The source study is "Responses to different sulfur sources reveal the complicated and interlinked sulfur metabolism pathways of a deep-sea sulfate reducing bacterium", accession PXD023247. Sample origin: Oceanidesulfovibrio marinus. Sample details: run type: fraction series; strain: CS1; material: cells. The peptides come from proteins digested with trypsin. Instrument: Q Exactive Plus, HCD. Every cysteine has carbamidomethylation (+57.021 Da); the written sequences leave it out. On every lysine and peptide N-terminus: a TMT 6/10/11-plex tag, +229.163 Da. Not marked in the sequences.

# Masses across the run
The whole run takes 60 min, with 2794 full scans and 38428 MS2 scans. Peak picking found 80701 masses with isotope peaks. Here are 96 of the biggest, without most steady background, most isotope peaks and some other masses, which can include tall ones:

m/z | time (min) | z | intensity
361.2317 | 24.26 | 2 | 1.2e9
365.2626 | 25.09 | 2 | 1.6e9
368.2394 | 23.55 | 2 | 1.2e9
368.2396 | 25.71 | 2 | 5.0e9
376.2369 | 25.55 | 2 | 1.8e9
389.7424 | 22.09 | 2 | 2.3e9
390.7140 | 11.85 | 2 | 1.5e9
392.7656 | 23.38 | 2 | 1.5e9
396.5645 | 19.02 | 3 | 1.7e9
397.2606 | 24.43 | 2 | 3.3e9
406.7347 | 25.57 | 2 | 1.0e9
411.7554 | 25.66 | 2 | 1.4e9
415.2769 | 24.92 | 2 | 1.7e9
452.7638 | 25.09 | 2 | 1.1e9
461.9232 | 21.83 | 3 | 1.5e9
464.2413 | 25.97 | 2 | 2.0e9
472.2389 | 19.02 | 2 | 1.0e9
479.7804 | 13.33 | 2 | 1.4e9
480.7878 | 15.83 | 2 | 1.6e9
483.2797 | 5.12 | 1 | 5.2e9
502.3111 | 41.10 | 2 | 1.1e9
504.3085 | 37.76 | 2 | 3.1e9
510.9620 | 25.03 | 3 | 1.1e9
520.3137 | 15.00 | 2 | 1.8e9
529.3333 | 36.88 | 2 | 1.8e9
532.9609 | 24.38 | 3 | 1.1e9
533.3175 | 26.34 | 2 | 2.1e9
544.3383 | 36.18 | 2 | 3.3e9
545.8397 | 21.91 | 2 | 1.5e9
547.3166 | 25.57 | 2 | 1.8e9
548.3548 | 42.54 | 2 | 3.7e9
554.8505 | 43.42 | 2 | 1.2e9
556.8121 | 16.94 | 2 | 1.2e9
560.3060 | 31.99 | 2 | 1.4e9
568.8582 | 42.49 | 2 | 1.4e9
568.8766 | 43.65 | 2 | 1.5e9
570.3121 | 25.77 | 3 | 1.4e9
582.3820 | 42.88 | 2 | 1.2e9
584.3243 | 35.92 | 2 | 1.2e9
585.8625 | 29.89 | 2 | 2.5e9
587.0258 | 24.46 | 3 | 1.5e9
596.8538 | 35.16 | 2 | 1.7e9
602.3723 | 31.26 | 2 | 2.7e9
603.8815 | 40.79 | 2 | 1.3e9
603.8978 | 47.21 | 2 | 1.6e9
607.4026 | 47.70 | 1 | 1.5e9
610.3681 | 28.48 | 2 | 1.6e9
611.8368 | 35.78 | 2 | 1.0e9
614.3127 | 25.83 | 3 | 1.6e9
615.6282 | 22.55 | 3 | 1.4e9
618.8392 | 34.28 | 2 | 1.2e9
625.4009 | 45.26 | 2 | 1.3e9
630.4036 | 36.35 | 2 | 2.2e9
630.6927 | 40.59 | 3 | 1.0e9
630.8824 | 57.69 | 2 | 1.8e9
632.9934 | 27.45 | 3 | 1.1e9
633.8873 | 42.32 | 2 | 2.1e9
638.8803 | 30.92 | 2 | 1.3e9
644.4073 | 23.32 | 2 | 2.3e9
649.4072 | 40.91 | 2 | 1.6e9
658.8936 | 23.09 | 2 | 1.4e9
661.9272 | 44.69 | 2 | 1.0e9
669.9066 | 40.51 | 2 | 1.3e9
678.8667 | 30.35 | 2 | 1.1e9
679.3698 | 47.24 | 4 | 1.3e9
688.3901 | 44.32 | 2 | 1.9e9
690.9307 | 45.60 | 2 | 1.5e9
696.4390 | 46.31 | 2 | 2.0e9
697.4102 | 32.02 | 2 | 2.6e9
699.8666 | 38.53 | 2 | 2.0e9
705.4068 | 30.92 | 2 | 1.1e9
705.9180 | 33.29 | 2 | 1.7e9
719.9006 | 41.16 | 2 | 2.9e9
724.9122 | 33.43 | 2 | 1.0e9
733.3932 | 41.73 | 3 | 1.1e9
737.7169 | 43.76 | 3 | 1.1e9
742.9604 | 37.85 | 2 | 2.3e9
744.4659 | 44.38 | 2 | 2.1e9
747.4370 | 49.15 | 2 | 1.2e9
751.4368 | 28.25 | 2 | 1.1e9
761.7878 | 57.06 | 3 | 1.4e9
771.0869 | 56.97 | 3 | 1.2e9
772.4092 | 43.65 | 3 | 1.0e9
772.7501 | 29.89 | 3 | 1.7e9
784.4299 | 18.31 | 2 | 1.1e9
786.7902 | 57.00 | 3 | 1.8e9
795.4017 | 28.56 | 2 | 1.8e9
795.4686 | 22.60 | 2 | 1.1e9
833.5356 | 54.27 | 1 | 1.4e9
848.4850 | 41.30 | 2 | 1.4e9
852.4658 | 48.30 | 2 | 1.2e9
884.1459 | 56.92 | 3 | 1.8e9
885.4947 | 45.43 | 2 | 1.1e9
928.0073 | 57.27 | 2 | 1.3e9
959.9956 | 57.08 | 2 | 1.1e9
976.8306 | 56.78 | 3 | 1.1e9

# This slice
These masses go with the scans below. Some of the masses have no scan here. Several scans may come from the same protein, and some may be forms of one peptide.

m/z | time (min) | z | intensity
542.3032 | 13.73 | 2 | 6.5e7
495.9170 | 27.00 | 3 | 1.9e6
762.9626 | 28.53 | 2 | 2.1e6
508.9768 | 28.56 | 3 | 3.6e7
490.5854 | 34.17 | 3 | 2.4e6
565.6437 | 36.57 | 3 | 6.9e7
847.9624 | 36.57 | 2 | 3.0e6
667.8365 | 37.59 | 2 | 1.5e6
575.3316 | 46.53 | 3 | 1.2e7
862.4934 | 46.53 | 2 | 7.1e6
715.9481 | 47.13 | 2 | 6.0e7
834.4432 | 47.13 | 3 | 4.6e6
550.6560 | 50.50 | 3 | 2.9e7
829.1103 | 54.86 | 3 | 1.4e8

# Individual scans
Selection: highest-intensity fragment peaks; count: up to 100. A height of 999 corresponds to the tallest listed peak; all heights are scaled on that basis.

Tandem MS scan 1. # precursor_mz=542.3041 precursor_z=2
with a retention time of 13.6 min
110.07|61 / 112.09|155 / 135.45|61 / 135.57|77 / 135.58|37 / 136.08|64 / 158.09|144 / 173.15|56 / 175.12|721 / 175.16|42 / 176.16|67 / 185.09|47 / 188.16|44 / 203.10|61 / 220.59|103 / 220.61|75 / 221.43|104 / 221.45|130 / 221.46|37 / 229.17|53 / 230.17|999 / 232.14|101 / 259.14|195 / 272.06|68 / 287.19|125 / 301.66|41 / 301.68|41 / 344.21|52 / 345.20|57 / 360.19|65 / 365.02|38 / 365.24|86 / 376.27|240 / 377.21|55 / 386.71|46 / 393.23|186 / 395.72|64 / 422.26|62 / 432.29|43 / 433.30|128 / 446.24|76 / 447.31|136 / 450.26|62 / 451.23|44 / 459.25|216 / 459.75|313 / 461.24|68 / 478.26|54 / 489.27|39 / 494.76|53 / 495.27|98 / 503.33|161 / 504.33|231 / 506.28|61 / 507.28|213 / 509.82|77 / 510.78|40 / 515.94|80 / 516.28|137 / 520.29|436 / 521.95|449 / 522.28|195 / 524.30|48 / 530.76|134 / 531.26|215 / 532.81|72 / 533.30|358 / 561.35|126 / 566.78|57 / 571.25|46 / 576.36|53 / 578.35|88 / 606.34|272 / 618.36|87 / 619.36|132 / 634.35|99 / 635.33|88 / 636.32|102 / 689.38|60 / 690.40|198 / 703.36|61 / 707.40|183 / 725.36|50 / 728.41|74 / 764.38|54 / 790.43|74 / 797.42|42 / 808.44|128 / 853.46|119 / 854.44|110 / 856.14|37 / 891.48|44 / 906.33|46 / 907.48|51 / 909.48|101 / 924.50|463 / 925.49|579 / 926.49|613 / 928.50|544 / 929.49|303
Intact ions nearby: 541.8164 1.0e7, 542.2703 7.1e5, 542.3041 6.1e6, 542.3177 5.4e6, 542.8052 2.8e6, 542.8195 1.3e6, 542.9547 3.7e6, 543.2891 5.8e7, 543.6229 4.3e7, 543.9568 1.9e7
Peaks accounted for:
mz,ion
175.12,y_1 +R
377.21,y_3 +TT
478.26,y_4 +T
634.35,y_6 +GV
797.42,y_7 +Y
287.19,b_1 +G
450.26,b_2 +Y
507.28,b_3 +G
606.34,b_4 +V
808.44,b_6 +TT
909.48,b_7 +T
158.09,y_1-NH3
259.14,y_2-NH3
360.19,y_3-NH3
461.24,y_4-NH3
689.38,b_5-H2O
790.43,b_6-H2O
891.48,b_7-H2O
422.26,a_2
578.35,a_4
533.30,precursor-H2O 2+
112.09,Imm-R-NH3
136.08,Imm-Y
230.17,whole tag
Best hit: GYGVTTTR
Confidence: 99%

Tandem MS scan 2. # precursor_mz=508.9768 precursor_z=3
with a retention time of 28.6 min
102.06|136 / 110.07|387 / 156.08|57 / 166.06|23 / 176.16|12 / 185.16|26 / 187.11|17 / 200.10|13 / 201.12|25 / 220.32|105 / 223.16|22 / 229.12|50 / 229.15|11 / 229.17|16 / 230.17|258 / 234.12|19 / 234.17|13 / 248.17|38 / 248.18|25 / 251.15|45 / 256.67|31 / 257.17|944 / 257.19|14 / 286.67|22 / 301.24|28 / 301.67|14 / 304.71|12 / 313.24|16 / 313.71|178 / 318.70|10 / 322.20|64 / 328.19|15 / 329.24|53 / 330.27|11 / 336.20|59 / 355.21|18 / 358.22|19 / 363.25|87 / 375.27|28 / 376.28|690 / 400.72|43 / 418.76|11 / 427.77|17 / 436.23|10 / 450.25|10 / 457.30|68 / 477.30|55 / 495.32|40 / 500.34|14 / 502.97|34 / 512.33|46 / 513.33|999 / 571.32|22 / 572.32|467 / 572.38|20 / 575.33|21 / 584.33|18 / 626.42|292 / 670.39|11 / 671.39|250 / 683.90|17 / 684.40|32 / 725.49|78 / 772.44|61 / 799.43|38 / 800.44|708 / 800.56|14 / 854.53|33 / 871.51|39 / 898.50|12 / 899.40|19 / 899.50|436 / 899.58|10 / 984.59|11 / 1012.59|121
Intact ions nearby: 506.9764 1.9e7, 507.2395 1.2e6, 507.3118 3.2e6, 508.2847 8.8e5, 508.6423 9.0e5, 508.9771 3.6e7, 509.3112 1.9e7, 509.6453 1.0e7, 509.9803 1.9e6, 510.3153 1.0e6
Peaks accounted for:
mz,ion
376.28,y_1 +K
513.33,y_2 +H
257.17,y_2 2+
626.42,y_3 +I
313.71,y_3 2+
725.49,y_4 +V
363.25,y_4 2+
854.53,y_5 +E
427.77,y_5 2+
477.30,y_6 2+ +V
329.24,b_1 +V
457.30,b_2 +Q
572.32,b_3 +D
671.39,b_4 +V
800.44,b_5 +E
899.50,b_6 +V
1012.59,b_7 +I
575.33,b_8 2+ +H
495.32,y_2-H2O
418.76,y_5-H2O 2+
301.24,a_1
772.44,a_5
871.51,a_6
984.59,a_7
502.97,precursor-H2O 3+
201.12,internal-VE-CO
223.16,internal-IH-CO
229.12,internal-VE
251.15,internal-IH
328.19,internal-VEV
102.06,Imm-E
110.07,Imm-H
230.17,whole tag
Best hit: VQDVEVIHK
Confidence: 99%

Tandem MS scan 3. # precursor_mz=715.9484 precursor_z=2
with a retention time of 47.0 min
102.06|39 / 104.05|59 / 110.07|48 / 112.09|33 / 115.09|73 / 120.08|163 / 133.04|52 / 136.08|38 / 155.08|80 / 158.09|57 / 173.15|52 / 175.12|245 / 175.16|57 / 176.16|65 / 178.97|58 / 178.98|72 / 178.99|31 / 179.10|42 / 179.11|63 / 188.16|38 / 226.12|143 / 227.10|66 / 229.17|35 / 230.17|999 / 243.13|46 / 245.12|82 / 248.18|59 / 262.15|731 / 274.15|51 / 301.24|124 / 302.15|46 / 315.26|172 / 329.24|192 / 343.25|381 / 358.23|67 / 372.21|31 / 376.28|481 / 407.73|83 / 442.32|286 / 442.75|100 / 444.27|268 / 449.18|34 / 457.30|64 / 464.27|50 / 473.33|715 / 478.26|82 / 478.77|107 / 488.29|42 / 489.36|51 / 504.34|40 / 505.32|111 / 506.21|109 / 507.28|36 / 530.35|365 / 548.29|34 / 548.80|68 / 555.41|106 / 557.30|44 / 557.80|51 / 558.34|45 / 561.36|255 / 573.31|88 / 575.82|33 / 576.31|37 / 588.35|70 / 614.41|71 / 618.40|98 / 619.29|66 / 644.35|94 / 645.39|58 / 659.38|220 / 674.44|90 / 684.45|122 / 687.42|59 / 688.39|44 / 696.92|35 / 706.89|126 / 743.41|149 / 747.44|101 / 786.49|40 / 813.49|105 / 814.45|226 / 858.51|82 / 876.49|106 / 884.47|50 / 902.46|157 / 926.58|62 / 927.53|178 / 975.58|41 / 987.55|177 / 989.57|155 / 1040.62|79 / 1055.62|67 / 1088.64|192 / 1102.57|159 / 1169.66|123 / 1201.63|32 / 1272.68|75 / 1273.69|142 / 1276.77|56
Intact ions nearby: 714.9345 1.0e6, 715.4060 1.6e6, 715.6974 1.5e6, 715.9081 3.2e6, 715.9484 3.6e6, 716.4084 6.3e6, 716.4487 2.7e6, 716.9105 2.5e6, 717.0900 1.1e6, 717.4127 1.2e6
Peaks accounted for:
mz,ion
376.28,y_1 +K
505.32,y_2 +E
618.40,y_3 +L
747.44,y_4 +E
876.49,y_5 +E
989.57,y_6 +L
1088.64,y_7 +V
343.25,b_1 +I
442.32,b_2 +V
555.41,b_3 +L
684.45,b_4 +E
813.49,b_5 +E
926.58,b_6 +L
1055.62,b_7 +E
488.29,y_2-NH3
315.26,a_1
102.06,Imm-E
230.17,whole tag
Best hit: IVLEELEK
Confidence: 99%
Apparently also in the isolation window: VDEAVALLESR, charge 2, m/z 715.91; its peaks: y_1 175.12, y_2 262.15, b_2 444.27, b_3 573.31, b_4 644.35, b_5 743.41, b_6 814.45, y_8 858.51, b_7 927.53, y_9 987.55, b_8 1040.62, y_10 1102.57, b_9 1169.66

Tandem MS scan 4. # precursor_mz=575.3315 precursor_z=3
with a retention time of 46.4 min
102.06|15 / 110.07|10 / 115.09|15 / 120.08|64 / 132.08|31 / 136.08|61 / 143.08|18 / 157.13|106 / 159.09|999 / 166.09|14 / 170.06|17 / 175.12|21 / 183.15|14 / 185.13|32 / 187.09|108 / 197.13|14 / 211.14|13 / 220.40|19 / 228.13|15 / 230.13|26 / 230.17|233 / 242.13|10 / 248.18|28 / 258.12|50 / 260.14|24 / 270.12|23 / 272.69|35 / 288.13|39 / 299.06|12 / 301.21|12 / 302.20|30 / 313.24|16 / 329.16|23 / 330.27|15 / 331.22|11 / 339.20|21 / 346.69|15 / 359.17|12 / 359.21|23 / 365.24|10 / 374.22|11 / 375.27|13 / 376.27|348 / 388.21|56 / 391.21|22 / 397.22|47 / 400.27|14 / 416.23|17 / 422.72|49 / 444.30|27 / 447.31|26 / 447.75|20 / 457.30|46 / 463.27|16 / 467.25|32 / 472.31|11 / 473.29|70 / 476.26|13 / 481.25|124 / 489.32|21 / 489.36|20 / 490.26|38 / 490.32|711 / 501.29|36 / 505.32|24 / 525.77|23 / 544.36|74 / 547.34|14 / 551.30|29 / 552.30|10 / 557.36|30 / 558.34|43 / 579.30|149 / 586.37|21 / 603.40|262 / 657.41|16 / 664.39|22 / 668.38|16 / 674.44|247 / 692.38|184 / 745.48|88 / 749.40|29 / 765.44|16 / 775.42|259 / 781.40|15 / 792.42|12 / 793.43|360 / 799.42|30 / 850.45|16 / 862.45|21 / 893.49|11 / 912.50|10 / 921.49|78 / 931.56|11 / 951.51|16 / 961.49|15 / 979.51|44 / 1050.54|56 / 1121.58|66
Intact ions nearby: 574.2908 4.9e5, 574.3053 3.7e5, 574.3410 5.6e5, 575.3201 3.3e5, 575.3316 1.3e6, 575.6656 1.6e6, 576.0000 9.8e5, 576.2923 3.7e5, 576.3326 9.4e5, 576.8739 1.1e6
Peaks accounted for:
mz,ion
376.27,y_1 +K
490.32,y_2 +N
603.40,y_3 +I
302.20,y_3 2+
674.44,y_4 +A
745.48,y_5 +A
931.56,y_6 +W
359.21,b_1 +E
416.23,b_2 +G
579.30,b_3 +Y
692.38,b_4 +L
793.43,b_5 +T
979.51,b_6 +W
1050.54,b_7 +A
1121.58,b_8 +A
472.31,y_2-H2O
473.29,y_2-NH3
586.37,y_3-NH3
657.41,y_4-NH3
775.42,b_5-H2O
961.49,b_6-H2O
331.22,a_1
551.30,a_3
664.39,a_4
765.44,a_5
951.51,a_6
115.09,internal-AA-CO
143.08,internal-AA
157.13,internal-AI-CO
185.13,internal-AI
228.13,internal-IN
230.13,internal-WA-CO
258.12,internal-WA
260.14,internal-TW-CO
270.12,internal-TW-H2O
288.13,internal-TW
329.16,internal-WAA
359.17,internal-TWA
102.06,Imm-E
136.08,Imm-Y
159.09,Imm-W
230.17,whole tag
Best hit: EGYLTWAAINK
Confidence: 99%

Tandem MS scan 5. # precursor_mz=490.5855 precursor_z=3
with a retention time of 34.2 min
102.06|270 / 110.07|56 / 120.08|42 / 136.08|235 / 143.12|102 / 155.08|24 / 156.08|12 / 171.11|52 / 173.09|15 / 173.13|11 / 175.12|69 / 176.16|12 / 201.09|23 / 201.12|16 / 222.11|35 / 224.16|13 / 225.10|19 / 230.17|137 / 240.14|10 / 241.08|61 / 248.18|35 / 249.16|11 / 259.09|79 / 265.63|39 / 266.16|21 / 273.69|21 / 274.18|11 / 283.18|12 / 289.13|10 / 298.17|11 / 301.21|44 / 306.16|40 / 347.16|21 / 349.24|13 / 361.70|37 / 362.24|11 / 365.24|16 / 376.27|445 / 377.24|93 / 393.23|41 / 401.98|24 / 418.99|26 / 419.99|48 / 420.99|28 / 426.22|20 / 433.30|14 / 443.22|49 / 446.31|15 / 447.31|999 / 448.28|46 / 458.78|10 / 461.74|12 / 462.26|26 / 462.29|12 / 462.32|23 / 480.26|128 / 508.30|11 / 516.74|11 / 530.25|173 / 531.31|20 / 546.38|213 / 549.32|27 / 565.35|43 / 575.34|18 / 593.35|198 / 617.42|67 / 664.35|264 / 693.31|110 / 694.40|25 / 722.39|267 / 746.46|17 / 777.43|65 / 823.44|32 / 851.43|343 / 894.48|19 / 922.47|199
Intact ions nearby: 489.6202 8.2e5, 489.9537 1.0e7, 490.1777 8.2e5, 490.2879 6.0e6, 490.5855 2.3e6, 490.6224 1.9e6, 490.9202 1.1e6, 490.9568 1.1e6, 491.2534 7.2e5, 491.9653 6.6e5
Peaks accounted for:
mz,ion
175.12,y_1 +R
306.16,y_2 +M
443.22,y_3 +H
222.11,y_3 2+
530.25,y_4 +S
265.63,y_4 2+
693.31,y_5 +Y
347.16,y_5 2+
301.21,b_1 +A
448.28,b_2 +F
549.32,b_3 +T
664.35,b_4 +D
777.43,b_5 +L
289.13,y_2-NH3
531.31,b_3-H2O
110.07,Imm-H
120.08,Imm-F
136.08,Imm-Y
230.17,whole tag
Best hit: AFTDLYSHMR
Confidence: 99%
Apparently also in the isolation window: YSIEEAVAK, charge 3, m/z 489.95; its peaks: y_1 376.27, y_2 447.31, b_2 480.26, y_3 546.38, b_3 593.35, y_4 617.42, b_4 722.39, y_5 746.46, b_5 851.43, b_6 922.47

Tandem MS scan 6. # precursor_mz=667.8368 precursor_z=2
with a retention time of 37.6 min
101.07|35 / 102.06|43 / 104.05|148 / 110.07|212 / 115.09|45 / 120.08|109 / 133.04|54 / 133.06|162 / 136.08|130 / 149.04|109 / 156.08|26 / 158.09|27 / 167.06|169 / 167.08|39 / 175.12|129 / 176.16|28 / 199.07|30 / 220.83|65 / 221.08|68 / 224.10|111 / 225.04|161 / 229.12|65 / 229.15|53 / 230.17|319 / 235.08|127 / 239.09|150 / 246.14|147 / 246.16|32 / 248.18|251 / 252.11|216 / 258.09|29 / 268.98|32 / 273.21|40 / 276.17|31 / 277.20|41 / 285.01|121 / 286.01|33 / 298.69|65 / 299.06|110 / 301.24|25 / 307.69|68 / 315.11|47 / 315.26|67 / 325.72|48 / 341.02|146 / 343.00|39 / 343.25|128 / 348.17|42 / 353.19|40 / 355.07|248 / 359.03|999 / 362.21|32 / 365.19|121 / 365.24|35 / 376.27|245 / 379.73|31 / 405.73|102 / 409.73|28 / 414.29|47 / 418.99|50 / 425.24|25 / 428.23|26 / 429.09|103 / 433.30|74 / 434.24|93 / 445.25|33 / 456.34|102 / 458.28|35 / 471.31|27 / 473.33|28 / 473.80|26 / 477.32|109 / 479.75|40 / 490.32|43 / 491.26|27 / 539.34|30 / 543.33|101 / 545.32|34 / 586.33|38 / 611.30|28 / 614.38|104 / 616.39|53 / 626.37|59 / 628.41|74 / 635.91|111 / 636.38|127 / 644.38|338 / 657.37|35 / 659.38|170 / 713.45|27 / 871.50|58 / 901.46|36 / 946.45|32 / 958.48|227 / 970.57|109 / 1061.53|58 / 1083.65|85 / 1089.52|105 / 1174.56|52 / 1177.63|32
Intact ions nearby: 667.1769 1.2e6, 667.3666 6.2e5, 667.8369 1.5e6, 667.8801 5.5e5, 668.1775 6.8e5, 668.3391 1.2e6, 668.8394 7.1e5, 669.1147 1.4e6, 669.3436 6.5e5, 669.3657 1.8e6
Peaks accounted for:
mz,ion
133.06,y_1 +N
246.14,y_2 +L
343.25,b_1 +I
414.29,b_2 +A
543.33,b_3 +E
644.38,b_4 +T
901.46,b_6 +PC
958.48,b_7 +G
1089.52,b_8 +M
229.12,y_2-NH3
626.37,b_4-H2O
315.26,a_1
616.39,a_4
1061.53,a_8
102.06,Imm-E
104.05,Imm-M
133.04,Imm-C(cam)
230.17,whole tag
Best hit: IAETPCGMLN
Confidence: 99%

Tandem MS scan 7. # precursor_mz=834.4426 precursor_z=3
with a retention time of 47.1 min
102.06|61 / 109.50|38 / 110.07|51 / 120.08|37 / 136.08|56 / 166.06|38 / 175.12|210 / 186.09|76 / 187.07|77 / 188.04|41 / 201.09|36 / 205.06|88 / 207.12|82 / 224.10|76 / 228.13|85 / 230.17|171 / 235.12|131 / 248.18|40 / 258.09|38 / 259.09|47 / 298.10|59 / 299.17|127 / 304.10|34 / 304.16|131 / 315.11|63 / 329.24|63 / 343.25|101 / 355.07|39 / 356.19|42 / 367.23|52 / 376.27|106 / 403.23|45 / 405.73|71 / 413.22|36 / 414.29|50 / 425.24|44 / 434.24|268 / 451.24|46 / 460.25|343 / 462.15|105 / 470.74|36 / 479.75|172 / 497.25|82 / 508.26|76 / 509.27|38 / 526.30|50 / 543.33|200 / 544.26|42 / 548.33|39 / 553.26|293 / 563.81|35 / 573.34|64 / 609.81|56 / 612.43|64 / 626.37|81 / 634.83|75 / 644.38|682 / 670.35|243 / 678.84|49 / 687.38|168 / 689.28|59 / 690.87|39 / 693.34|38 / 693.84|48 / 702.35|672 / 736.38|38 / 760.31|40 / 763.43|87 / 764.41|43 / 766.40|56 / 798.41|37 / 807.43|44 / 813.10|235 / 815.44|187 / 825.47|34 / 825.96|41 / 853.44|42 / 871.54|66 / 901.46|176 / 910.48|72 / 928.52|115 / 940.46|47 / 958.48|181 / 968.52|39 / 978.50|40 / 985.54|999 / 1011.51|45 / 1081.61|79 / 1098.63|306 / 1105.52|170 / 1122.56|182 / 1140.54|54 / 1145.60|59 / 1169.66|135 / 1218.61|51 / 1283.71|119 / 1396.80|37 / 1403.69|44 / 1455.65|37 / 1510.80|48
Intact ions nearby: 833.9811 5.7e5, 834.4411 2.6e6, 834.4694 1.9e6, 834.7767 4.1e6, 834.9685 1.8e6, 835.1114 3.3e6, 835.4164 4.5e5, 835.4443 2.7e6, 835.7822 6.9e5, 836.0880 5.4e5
Compared with scan 6, the neutral mass is about 1166.65 Da heavier. Shared peaks include that scan's b_1, b_2, b_3, b_4, b_6 and b_7.
Peaks accounted for:
mz,ion
175.12,y_1 +R
304.16,y_2 +E
403.23,y_3 +V
460.25,y_4 +G
573.34,y_5 +I
687.38,y_6 +N
815.44,y_7 +Q
928.52,y_8 +L
985.54,y_9 +G
1098.63,y_10 +I
1169.66,y_11 +A
1283.71,y_12 +N
1396.80,y_13 +L
343.25,b_1 +I
414.29,b_2 +A
543.33,b_3 +E
644.38,b_4 +T
901.46,b_6 +PC
958.48,b_7 +G
1105.52,b_8 +M(+15.99)
1218.61,b_9 +L
1403.69,b_11 +NA
670.35,y_6-NH3
798.41,y_7-NH3
968.52,y_9-NH3
626.37,b_4-H2O
186.09,internal-NA
201.09,internal-AE
205.06,internal-GM(+15.99)
228.13,internal-LN
258.09,internal-PC
299.17,internal-LNA
315.11,internal-PCG
356.19,internal-LQN
413.22,internal-GLQN
462.15,internal-PCGM(+15.99)
689.28,internal-PCGM(+15.99)LN
102.06,Imm-E
230.17,whole tag
Best hit: IAETPCGM(+15.99)LNAIGLQNIGVER
Confidence: 99%

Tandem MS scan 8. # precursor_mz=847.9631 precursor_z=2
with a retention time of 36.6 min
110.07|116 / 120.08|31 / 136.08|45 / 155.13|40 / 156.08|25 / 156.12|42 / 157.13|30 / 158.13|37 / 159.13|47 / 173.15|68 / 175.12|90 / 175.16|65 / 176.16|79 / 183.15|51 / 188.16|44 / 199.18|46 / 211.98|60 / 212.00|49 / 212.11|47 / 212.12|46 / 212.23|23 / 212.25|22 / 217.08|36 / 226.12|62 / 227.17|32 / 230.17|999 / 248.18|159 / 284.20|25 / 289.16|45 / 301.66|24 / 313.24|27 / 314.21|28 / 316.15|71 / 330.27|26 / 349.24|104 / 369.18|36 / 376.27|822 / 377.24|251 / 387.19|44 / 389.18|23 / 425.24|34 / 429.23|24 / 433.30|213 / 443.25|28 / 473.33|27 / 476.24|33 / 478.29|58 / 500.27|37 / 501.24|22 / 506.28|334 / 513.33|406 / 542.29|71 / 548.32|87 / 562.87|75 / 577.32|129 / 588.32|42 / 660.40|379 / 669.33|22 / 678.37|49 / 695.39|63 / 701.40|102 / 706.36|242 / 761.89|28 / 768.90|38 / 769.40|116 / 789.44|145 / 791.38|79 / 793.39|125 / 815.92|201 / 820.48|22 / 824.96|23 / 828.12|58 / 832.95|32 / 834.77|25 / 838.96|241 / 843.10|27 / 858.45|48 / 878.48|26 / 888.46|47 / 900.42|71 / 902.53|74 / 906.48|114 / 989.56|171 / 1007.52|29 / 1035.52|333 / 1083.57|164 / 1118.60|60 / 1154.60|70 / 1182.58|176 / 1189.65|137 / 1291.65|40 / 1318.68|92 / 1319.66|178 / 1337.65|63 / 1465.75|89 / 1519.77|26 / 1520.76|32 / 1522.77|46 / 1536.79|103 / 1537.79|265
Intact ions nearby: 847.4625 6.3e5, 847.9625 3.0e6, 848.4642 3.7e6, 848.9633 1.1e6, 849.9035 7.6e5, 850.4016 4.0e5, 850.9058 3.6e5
Peaks accounted for:
mz,ion
376.27,y_1 +K
513.33,y_2 +H
660.40,y_3 +F
789.44,y_4 +E
902.53,y_5 +L
989.56,y_6 +S
1118.60,y_7 +E
1189.65,y_8 +A
1318.68,y_9 +E
377.24,b_1 +F
506.28,b_2 +E
577.32,b_3 +A
706.36,b_4 +E
793.39,b_5 +S
906.48,b_6 +L
1035.52,b_7 +E
1182.58,b_8 +F
888.46,b_6-H2O
349.24,a_1
478.29,a_2
678.37,a_4
878.48,a_6
1007.52,a_7
1154.60,a_8
838.96,precursor-H2O 2+
217.08,internal-ES
110.07,Imm-H
120.08,Imm-F
230.17,whole tag
Best hit: FEAESLEFHK
Confidence: 99%

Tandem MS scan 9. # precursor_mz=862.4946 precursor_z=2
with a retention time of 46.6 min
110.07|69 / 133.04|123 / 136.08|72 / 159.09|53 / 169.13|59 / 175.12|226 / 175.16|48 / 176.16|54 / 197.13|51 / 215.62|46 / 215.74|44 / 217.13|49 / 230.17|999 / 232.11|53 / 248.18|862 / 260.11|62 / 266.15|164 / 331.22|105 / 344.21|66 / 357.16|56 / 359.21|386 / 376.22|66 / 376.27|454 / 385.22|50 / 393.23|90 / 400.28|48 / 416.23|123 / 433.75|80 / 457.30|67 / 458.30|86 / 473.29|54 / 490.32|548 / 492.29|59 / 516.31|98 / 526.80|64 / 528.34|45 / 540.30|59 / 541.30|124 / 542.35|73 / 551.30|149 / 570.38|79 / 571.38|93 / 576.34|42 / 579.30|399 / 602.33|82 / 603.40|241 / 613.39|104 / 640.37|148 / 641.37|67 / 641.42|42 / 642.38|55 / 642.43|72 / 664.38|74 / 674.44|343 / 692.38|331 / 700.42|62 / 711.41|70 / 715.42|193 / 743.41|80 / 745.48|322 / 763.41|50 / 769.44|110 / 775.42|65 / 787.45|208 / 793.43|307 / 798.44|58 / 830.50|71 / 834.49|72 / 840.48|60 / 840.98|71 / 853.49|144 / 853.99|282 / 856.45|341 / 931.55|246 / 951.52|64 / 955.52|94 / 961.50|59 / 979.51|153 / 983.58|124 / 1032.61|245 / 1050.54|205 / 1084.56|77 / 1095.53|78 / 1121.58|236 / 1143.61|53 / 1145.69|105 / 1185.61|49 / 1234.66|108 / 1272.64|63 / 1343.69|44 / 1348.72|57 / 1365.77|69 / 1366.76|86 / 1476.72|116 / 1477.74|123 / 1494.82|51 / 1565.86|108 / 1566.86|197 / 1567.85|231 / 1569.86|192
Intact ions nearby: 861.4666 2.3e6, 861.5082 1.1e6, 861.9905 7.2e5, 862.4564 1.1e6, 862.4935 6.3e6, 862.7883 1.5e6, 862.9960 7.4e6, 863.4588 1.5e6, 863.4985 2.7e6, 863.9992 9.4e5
The same neutral mass as scan 4, at another charge and at about the same time. Recurring here: that scan's b_7, b_8, y_1, y_2, y_3, y_4, y_5 and y_6.
Peaks accounted for:
mz,ion
376.27,y_1 +K
490.32,y_2 +N
603.40,y_3 +I
674.44,y_4 +A
745.48,y_5 +A
931.55,y_6 +W
1032.61,y_7 +T
1145.69,y_8 +L
1365.77,y_10 +GY
359.21,b_1 +E
416.23,b_2 +G
579.30,b_3 +Y
692.38,b_4 +L
793.43,b_5 +T
979.51,b_6 +W
1050.54,b_7 +A
1121.58,b_8 +A
1234.66,b_9 +I
473.29,y_2-NH3
775.42,b_5-H2O
961.50,b_6-H2O
331.22,a_1
551.30,a_3
664.38,a_4
951.52,a_6
853.49,precursor-H2O 2+
136.08,Imm-Y
159.09,Imm-W
230.17,whole tag
853.99,precursor-H2O 2+ isotope
1366.76,y_10 isotope
Best hit: EGYLTWAAINK
Confidence: 99%

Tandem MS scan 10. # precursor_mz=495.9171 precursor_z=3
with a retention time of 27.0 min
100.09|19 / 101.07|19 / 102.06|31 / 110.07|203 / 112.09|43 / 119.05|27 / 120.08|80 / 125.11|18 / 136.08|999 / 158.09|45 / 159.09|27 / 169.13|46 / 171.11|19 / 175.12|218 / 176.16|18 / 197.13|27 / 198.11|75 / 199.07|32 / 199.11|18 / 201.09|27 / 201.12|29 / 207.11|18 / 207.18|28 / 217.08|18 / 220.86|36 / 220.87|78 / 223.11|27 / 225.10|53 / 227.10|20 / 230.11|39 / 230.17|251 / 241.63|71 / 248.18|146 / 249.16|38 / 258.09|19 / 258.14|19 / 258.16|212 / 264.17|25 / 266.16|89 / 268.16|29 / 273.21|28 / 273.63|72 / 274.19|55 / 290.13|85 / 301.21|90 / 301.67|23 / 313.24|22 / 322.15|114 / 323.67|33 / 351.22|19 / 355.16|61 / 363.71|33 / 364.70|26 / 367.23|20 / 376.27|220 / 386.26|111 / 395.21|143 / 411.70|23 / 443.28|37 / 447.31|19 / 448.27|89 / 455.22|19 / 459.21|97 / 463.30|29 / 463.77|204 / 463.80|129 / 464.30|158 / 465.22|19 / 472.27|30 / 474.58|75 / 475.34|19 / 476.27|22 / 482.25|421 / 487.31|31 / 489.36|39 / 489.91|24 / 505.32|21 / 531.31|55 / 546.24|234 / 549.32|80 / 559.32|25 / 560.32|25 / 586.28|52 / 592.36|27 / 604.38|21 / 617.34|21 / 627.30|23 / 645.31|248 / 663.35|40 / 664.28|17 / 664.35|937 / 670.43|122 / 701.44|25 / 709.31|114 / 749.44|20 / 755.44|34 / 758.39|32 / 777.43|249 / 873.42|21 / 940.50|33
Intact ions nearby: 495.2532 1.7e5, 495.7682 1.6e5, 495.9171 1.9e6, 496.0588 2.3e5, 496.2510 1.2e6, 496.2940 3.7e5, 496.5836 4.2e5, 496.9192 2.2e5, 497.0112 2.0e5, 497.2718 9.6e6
Against scan 5, this peptide measures about 15.99 Da heavier. The peaks in common include that scan's b_1, b_2, b_3, b_4, b_5 and y_1. Shifted by that mass, divided by the ion's charge: scan 5's y_2 to 322.15, y_3 to 459.21, y_3 2+ to 230.11, y_4 to 546.24, y_4 2+ to 273.63.
Peaks accounted for:
mz,ion
175.12,y_1 +R
322.15,y_2 +M(+15.99)
459.21,y_3 +H
230.11,y_3 2+
546.24,y_4 +S
273.63,y_4 2+
709.31,y_5 +Y
355.16,y_5 2+
411.70,y_6 2+ +L
301.21,b_1 +A
448.27,b_2 +F
549.32,b_3 +T
664.35,b_4 +D
777.43,b_5 +L
940.50,b_6 +Y
158.09,y_1-NH3
258.16,y_2-CH4SO
395.21,y_3-CH4SO
198.11,y_3-CH4SO 2+
482.25,y_4-CH4SO
241.63,y_4-CH4SO 2+
645.31,y_5-CH4SO
758.39,y_6-CH4SO
873.42,y_7-CH4SO
531.31,b_3-H2O
273.21,a_1
749.44,a_5
474.58,precursor-CH4SO 3+
489.91,precursor-H2O 3+
199.07,internal-TD-H2O
217.08,internal-TD
225.10,internal-SH
110.07,Imm-H
112.09,Imm-R-NH3
120.08,Imm-F
136.08,Imm-Y
230.17,whole tag
Best hit: AFTDLYSHM(+15.99)R
Confidence: 99%

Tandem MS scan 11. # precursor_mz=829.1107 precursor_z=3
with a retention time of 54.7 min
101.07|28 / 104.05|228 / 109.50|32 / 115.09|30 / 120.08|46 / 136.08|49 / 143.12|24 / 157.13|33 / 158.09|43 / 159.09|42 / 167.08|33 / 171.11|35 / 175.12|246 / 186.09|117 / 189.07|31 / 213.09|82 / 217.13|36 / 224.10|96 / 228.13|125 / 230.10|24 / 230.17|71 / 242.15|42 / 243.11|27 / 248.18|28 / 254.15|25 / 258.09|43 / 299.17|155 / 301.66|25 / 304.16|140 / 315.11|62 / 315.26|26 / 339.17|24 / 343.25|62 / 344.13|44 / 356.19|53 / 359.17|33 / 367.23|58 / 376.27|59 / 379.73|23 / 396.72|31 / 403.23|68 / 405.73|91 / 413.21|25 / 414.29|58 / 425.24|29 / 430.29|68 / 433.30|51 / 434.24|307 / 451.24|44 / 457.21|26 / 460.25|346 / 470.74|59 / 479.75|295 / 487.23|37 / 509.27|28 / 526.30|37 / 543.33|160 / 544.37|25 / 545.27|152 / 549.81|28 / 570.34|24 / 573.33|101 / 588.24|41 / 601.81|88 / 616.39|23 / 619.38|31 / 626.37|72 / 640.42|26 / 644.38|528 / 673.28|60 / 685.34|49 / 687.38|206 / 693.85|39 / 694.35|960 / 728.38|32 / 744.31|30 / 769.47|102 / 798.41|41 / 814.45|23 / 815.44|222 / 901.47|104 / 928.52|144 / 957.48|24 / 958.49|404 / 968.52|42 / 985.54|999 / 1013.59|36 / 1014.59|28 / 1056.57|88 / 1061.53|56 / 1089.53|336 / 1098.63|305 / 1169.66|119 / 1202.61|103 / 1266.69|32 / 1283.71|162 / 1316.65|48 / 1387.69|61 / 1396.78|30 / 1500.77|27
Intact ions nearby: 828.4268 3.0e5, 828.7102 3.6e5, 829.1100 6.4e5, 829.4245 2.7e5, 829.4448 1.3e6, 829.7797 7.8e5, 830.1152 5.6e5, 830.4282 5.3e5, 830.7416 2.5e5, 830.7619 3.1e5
Against scan 7, this peptide measures about 16.00 Da lighter. The peaks in common include scan 7's y_6, y_7, y_8, y_9, y_10, y_11, y_12 and y_13. Moved by the same mass: scan 7's b_8 to 1089.53, b_9 to 1202.61, b_11 to 1387.69.
Peaks accounted for:
mz,ion
175.12,y_1 +R
304.16,y_2 +E
403.23,y_3 +V
460.25,y_4 +G
573.33,y_5 +I
687.38,y_6 +N
815.44,y_7 +Q
928.52,y_8 +L
985.54,y_9 +G
1098.63,y_10 +I
549.81,y_10 2+
1169.66,y_11 +A
1283.71,y_12 +N
1396.78,y_13 +L
343.25,b_1 +I
414.29,b_2 +A
543.33,b_3 +E
644.38,b_4 +T
901.47,b_6 +PC
958.49,b_7 +G
1089.53,b_8 +M
1202.61,b_9 +L
1316.65,b_10 +N
1387.69,b_11 +A
1500.77,b_12 +I
158.09,y_1-NH3
798.41,y_7-NH3
968.52,y_9-NH3
1266.69,y_12-NH3
626.37,b_4-H2O
315.26,a_1
616.39,a_4
1061.53,a_8
143.12,internal-IG-CO
171.11,internal-IG
186.09,internal-NA
189.07,internal-GM
228.13,internal-LN
230.10,internal-PC-CO
242.15,internal-LQ
243.11,internal-QN
258.09,internal-PC
299.17,internal-LNA
315.11,internal-PCG
356.19,internal-LQN
359.17,internal-MLN
413.21,internal-GLQN
673.28,internal-PCGMLN
101.07,Imm-Q
104.05,Imm-M
230.17,whole tag
Best hit: IAETPCGMLNAIGLQNIGVER
Confidence: 99%

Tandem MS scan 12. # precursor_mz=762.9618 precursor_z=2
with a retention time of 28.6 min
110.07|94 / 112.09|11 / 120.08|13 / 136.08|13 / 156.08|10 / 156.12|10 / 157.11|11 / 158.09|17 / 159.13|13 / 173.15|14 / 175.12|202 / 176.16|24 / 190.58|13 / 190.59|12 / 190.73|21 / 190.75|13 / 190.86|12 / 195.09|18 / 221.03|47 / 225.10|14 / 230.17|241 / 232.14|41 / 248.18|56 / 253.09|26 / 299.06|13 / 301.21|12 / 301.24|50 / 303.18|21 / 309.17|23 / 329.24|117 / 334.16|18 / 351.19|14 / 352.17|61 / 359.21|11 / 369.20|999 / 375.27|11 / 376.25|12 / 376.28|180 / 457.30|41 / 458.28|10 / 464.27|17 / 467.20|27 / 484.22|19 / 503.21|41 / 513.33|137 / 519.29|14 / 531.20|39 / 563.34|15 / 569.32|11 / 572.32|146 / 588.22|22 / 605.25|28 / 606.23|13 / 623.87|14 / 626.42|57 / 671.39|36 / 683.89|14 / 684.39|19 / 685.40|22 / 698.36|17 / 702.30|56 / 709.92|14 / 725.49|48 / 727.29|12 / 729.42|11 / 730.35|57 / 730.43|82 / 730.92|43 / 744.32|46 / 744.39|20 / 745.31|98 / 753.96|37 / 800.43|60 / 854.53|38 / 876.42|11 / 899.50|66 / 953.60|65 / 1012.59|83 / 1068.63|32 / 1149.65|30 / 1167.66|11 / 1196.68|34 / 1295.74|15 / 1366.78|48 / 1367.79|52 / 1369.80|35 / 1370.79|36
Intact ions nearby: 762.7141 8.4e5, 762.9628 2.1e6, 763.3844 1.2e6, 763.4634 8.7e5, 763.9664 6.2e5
The same neutral mass as scan 2, in a different charge state and at about the same time. The peaks in common include scan 2's b_5, b_6, b_7, y_1, y_2, y_3, y_4 and y_5.
Peaks accounted for:
mz,ion
376.28,y_1 +K
513.33,y_2 +H
626.42,y_3 +I
725.49,y_4 +V
854.53,y_5 +E
953.60,y_6 +V
1068.63,y_7 +D
1196.68,y_8 +Q
329.24,b_1 +V
457.30,b_2 +Q
572.32,b_3 +D
671.39,b_4 +V
800.43,b_5 +E
899.50,b_6 +V
1012.59,b_7 +I
1149.65,b_8 +H
301.24,a_1
753.96,precursor-H2O 2+
110.07,Imm-H
230.17,whole tag
Best hit: VQDVEVIHK
Confidence: 99%

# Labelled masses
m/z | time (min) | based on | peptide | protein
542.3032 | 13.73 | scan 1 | GYGVTTTR | tmk
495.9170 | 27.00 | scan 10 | AFTDLYSHM(+15.99)R | N-acetyltransferase (A0A6P1ZIR3)
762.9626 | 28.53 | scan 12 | VQDVEVIHK | N-acetyltransferase (A0A6P1ZIR3)
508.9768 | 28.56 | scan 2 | VQDVEVIHK | N-acetyltransferase (A0A6P1ZIR3)
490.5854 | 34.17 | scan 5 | AFTDLYSHMR | N-acetyltransferase (A0A6P1ZIR3)
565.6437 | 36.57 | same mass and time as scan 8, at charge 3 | FEAESLEFHK | tmk
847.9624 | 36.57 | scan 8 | FEAESLEFHK | tmk
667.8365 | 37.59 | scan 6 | IAETPCGMLN | pyrD
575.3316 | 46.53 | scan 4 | EGYLTWAAINK | tmk
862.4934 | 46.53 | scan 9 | EGYLTWAAINK | tmk
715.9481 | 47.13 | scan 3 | IVLEELEK | tmk
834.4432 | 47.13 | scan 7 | IAETPCGM(+15.99)LNAIGLQNIGVER | pyrD
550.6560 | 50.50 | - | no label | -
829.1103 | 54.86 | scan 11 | IAETPCGMLNAIGLQNIGVER | pyrD

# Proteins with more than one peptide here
- Scans 1, 3, 4, 8 and 9: 4 peptides of Thymidylate kinase (tmk, A0ABX6NF78). These scans cover residues 28-35, 159-168, 172-182 and 204-211 of its 214 residues.
- Scans 2, 5, 10 and 12: 2 peptides of N-acetyltransferase (DQK91_07260, A0A6P1ZIR3). These scans cover residues 15-23 and 38-47 of its 160 residues.
- Scans 6, 7 and 11: 2 peptides of Dihydroorotate dehydrogenase (pyrD, A0ABX6NJV3). These scans cover residues 67-87 of its 311 residues.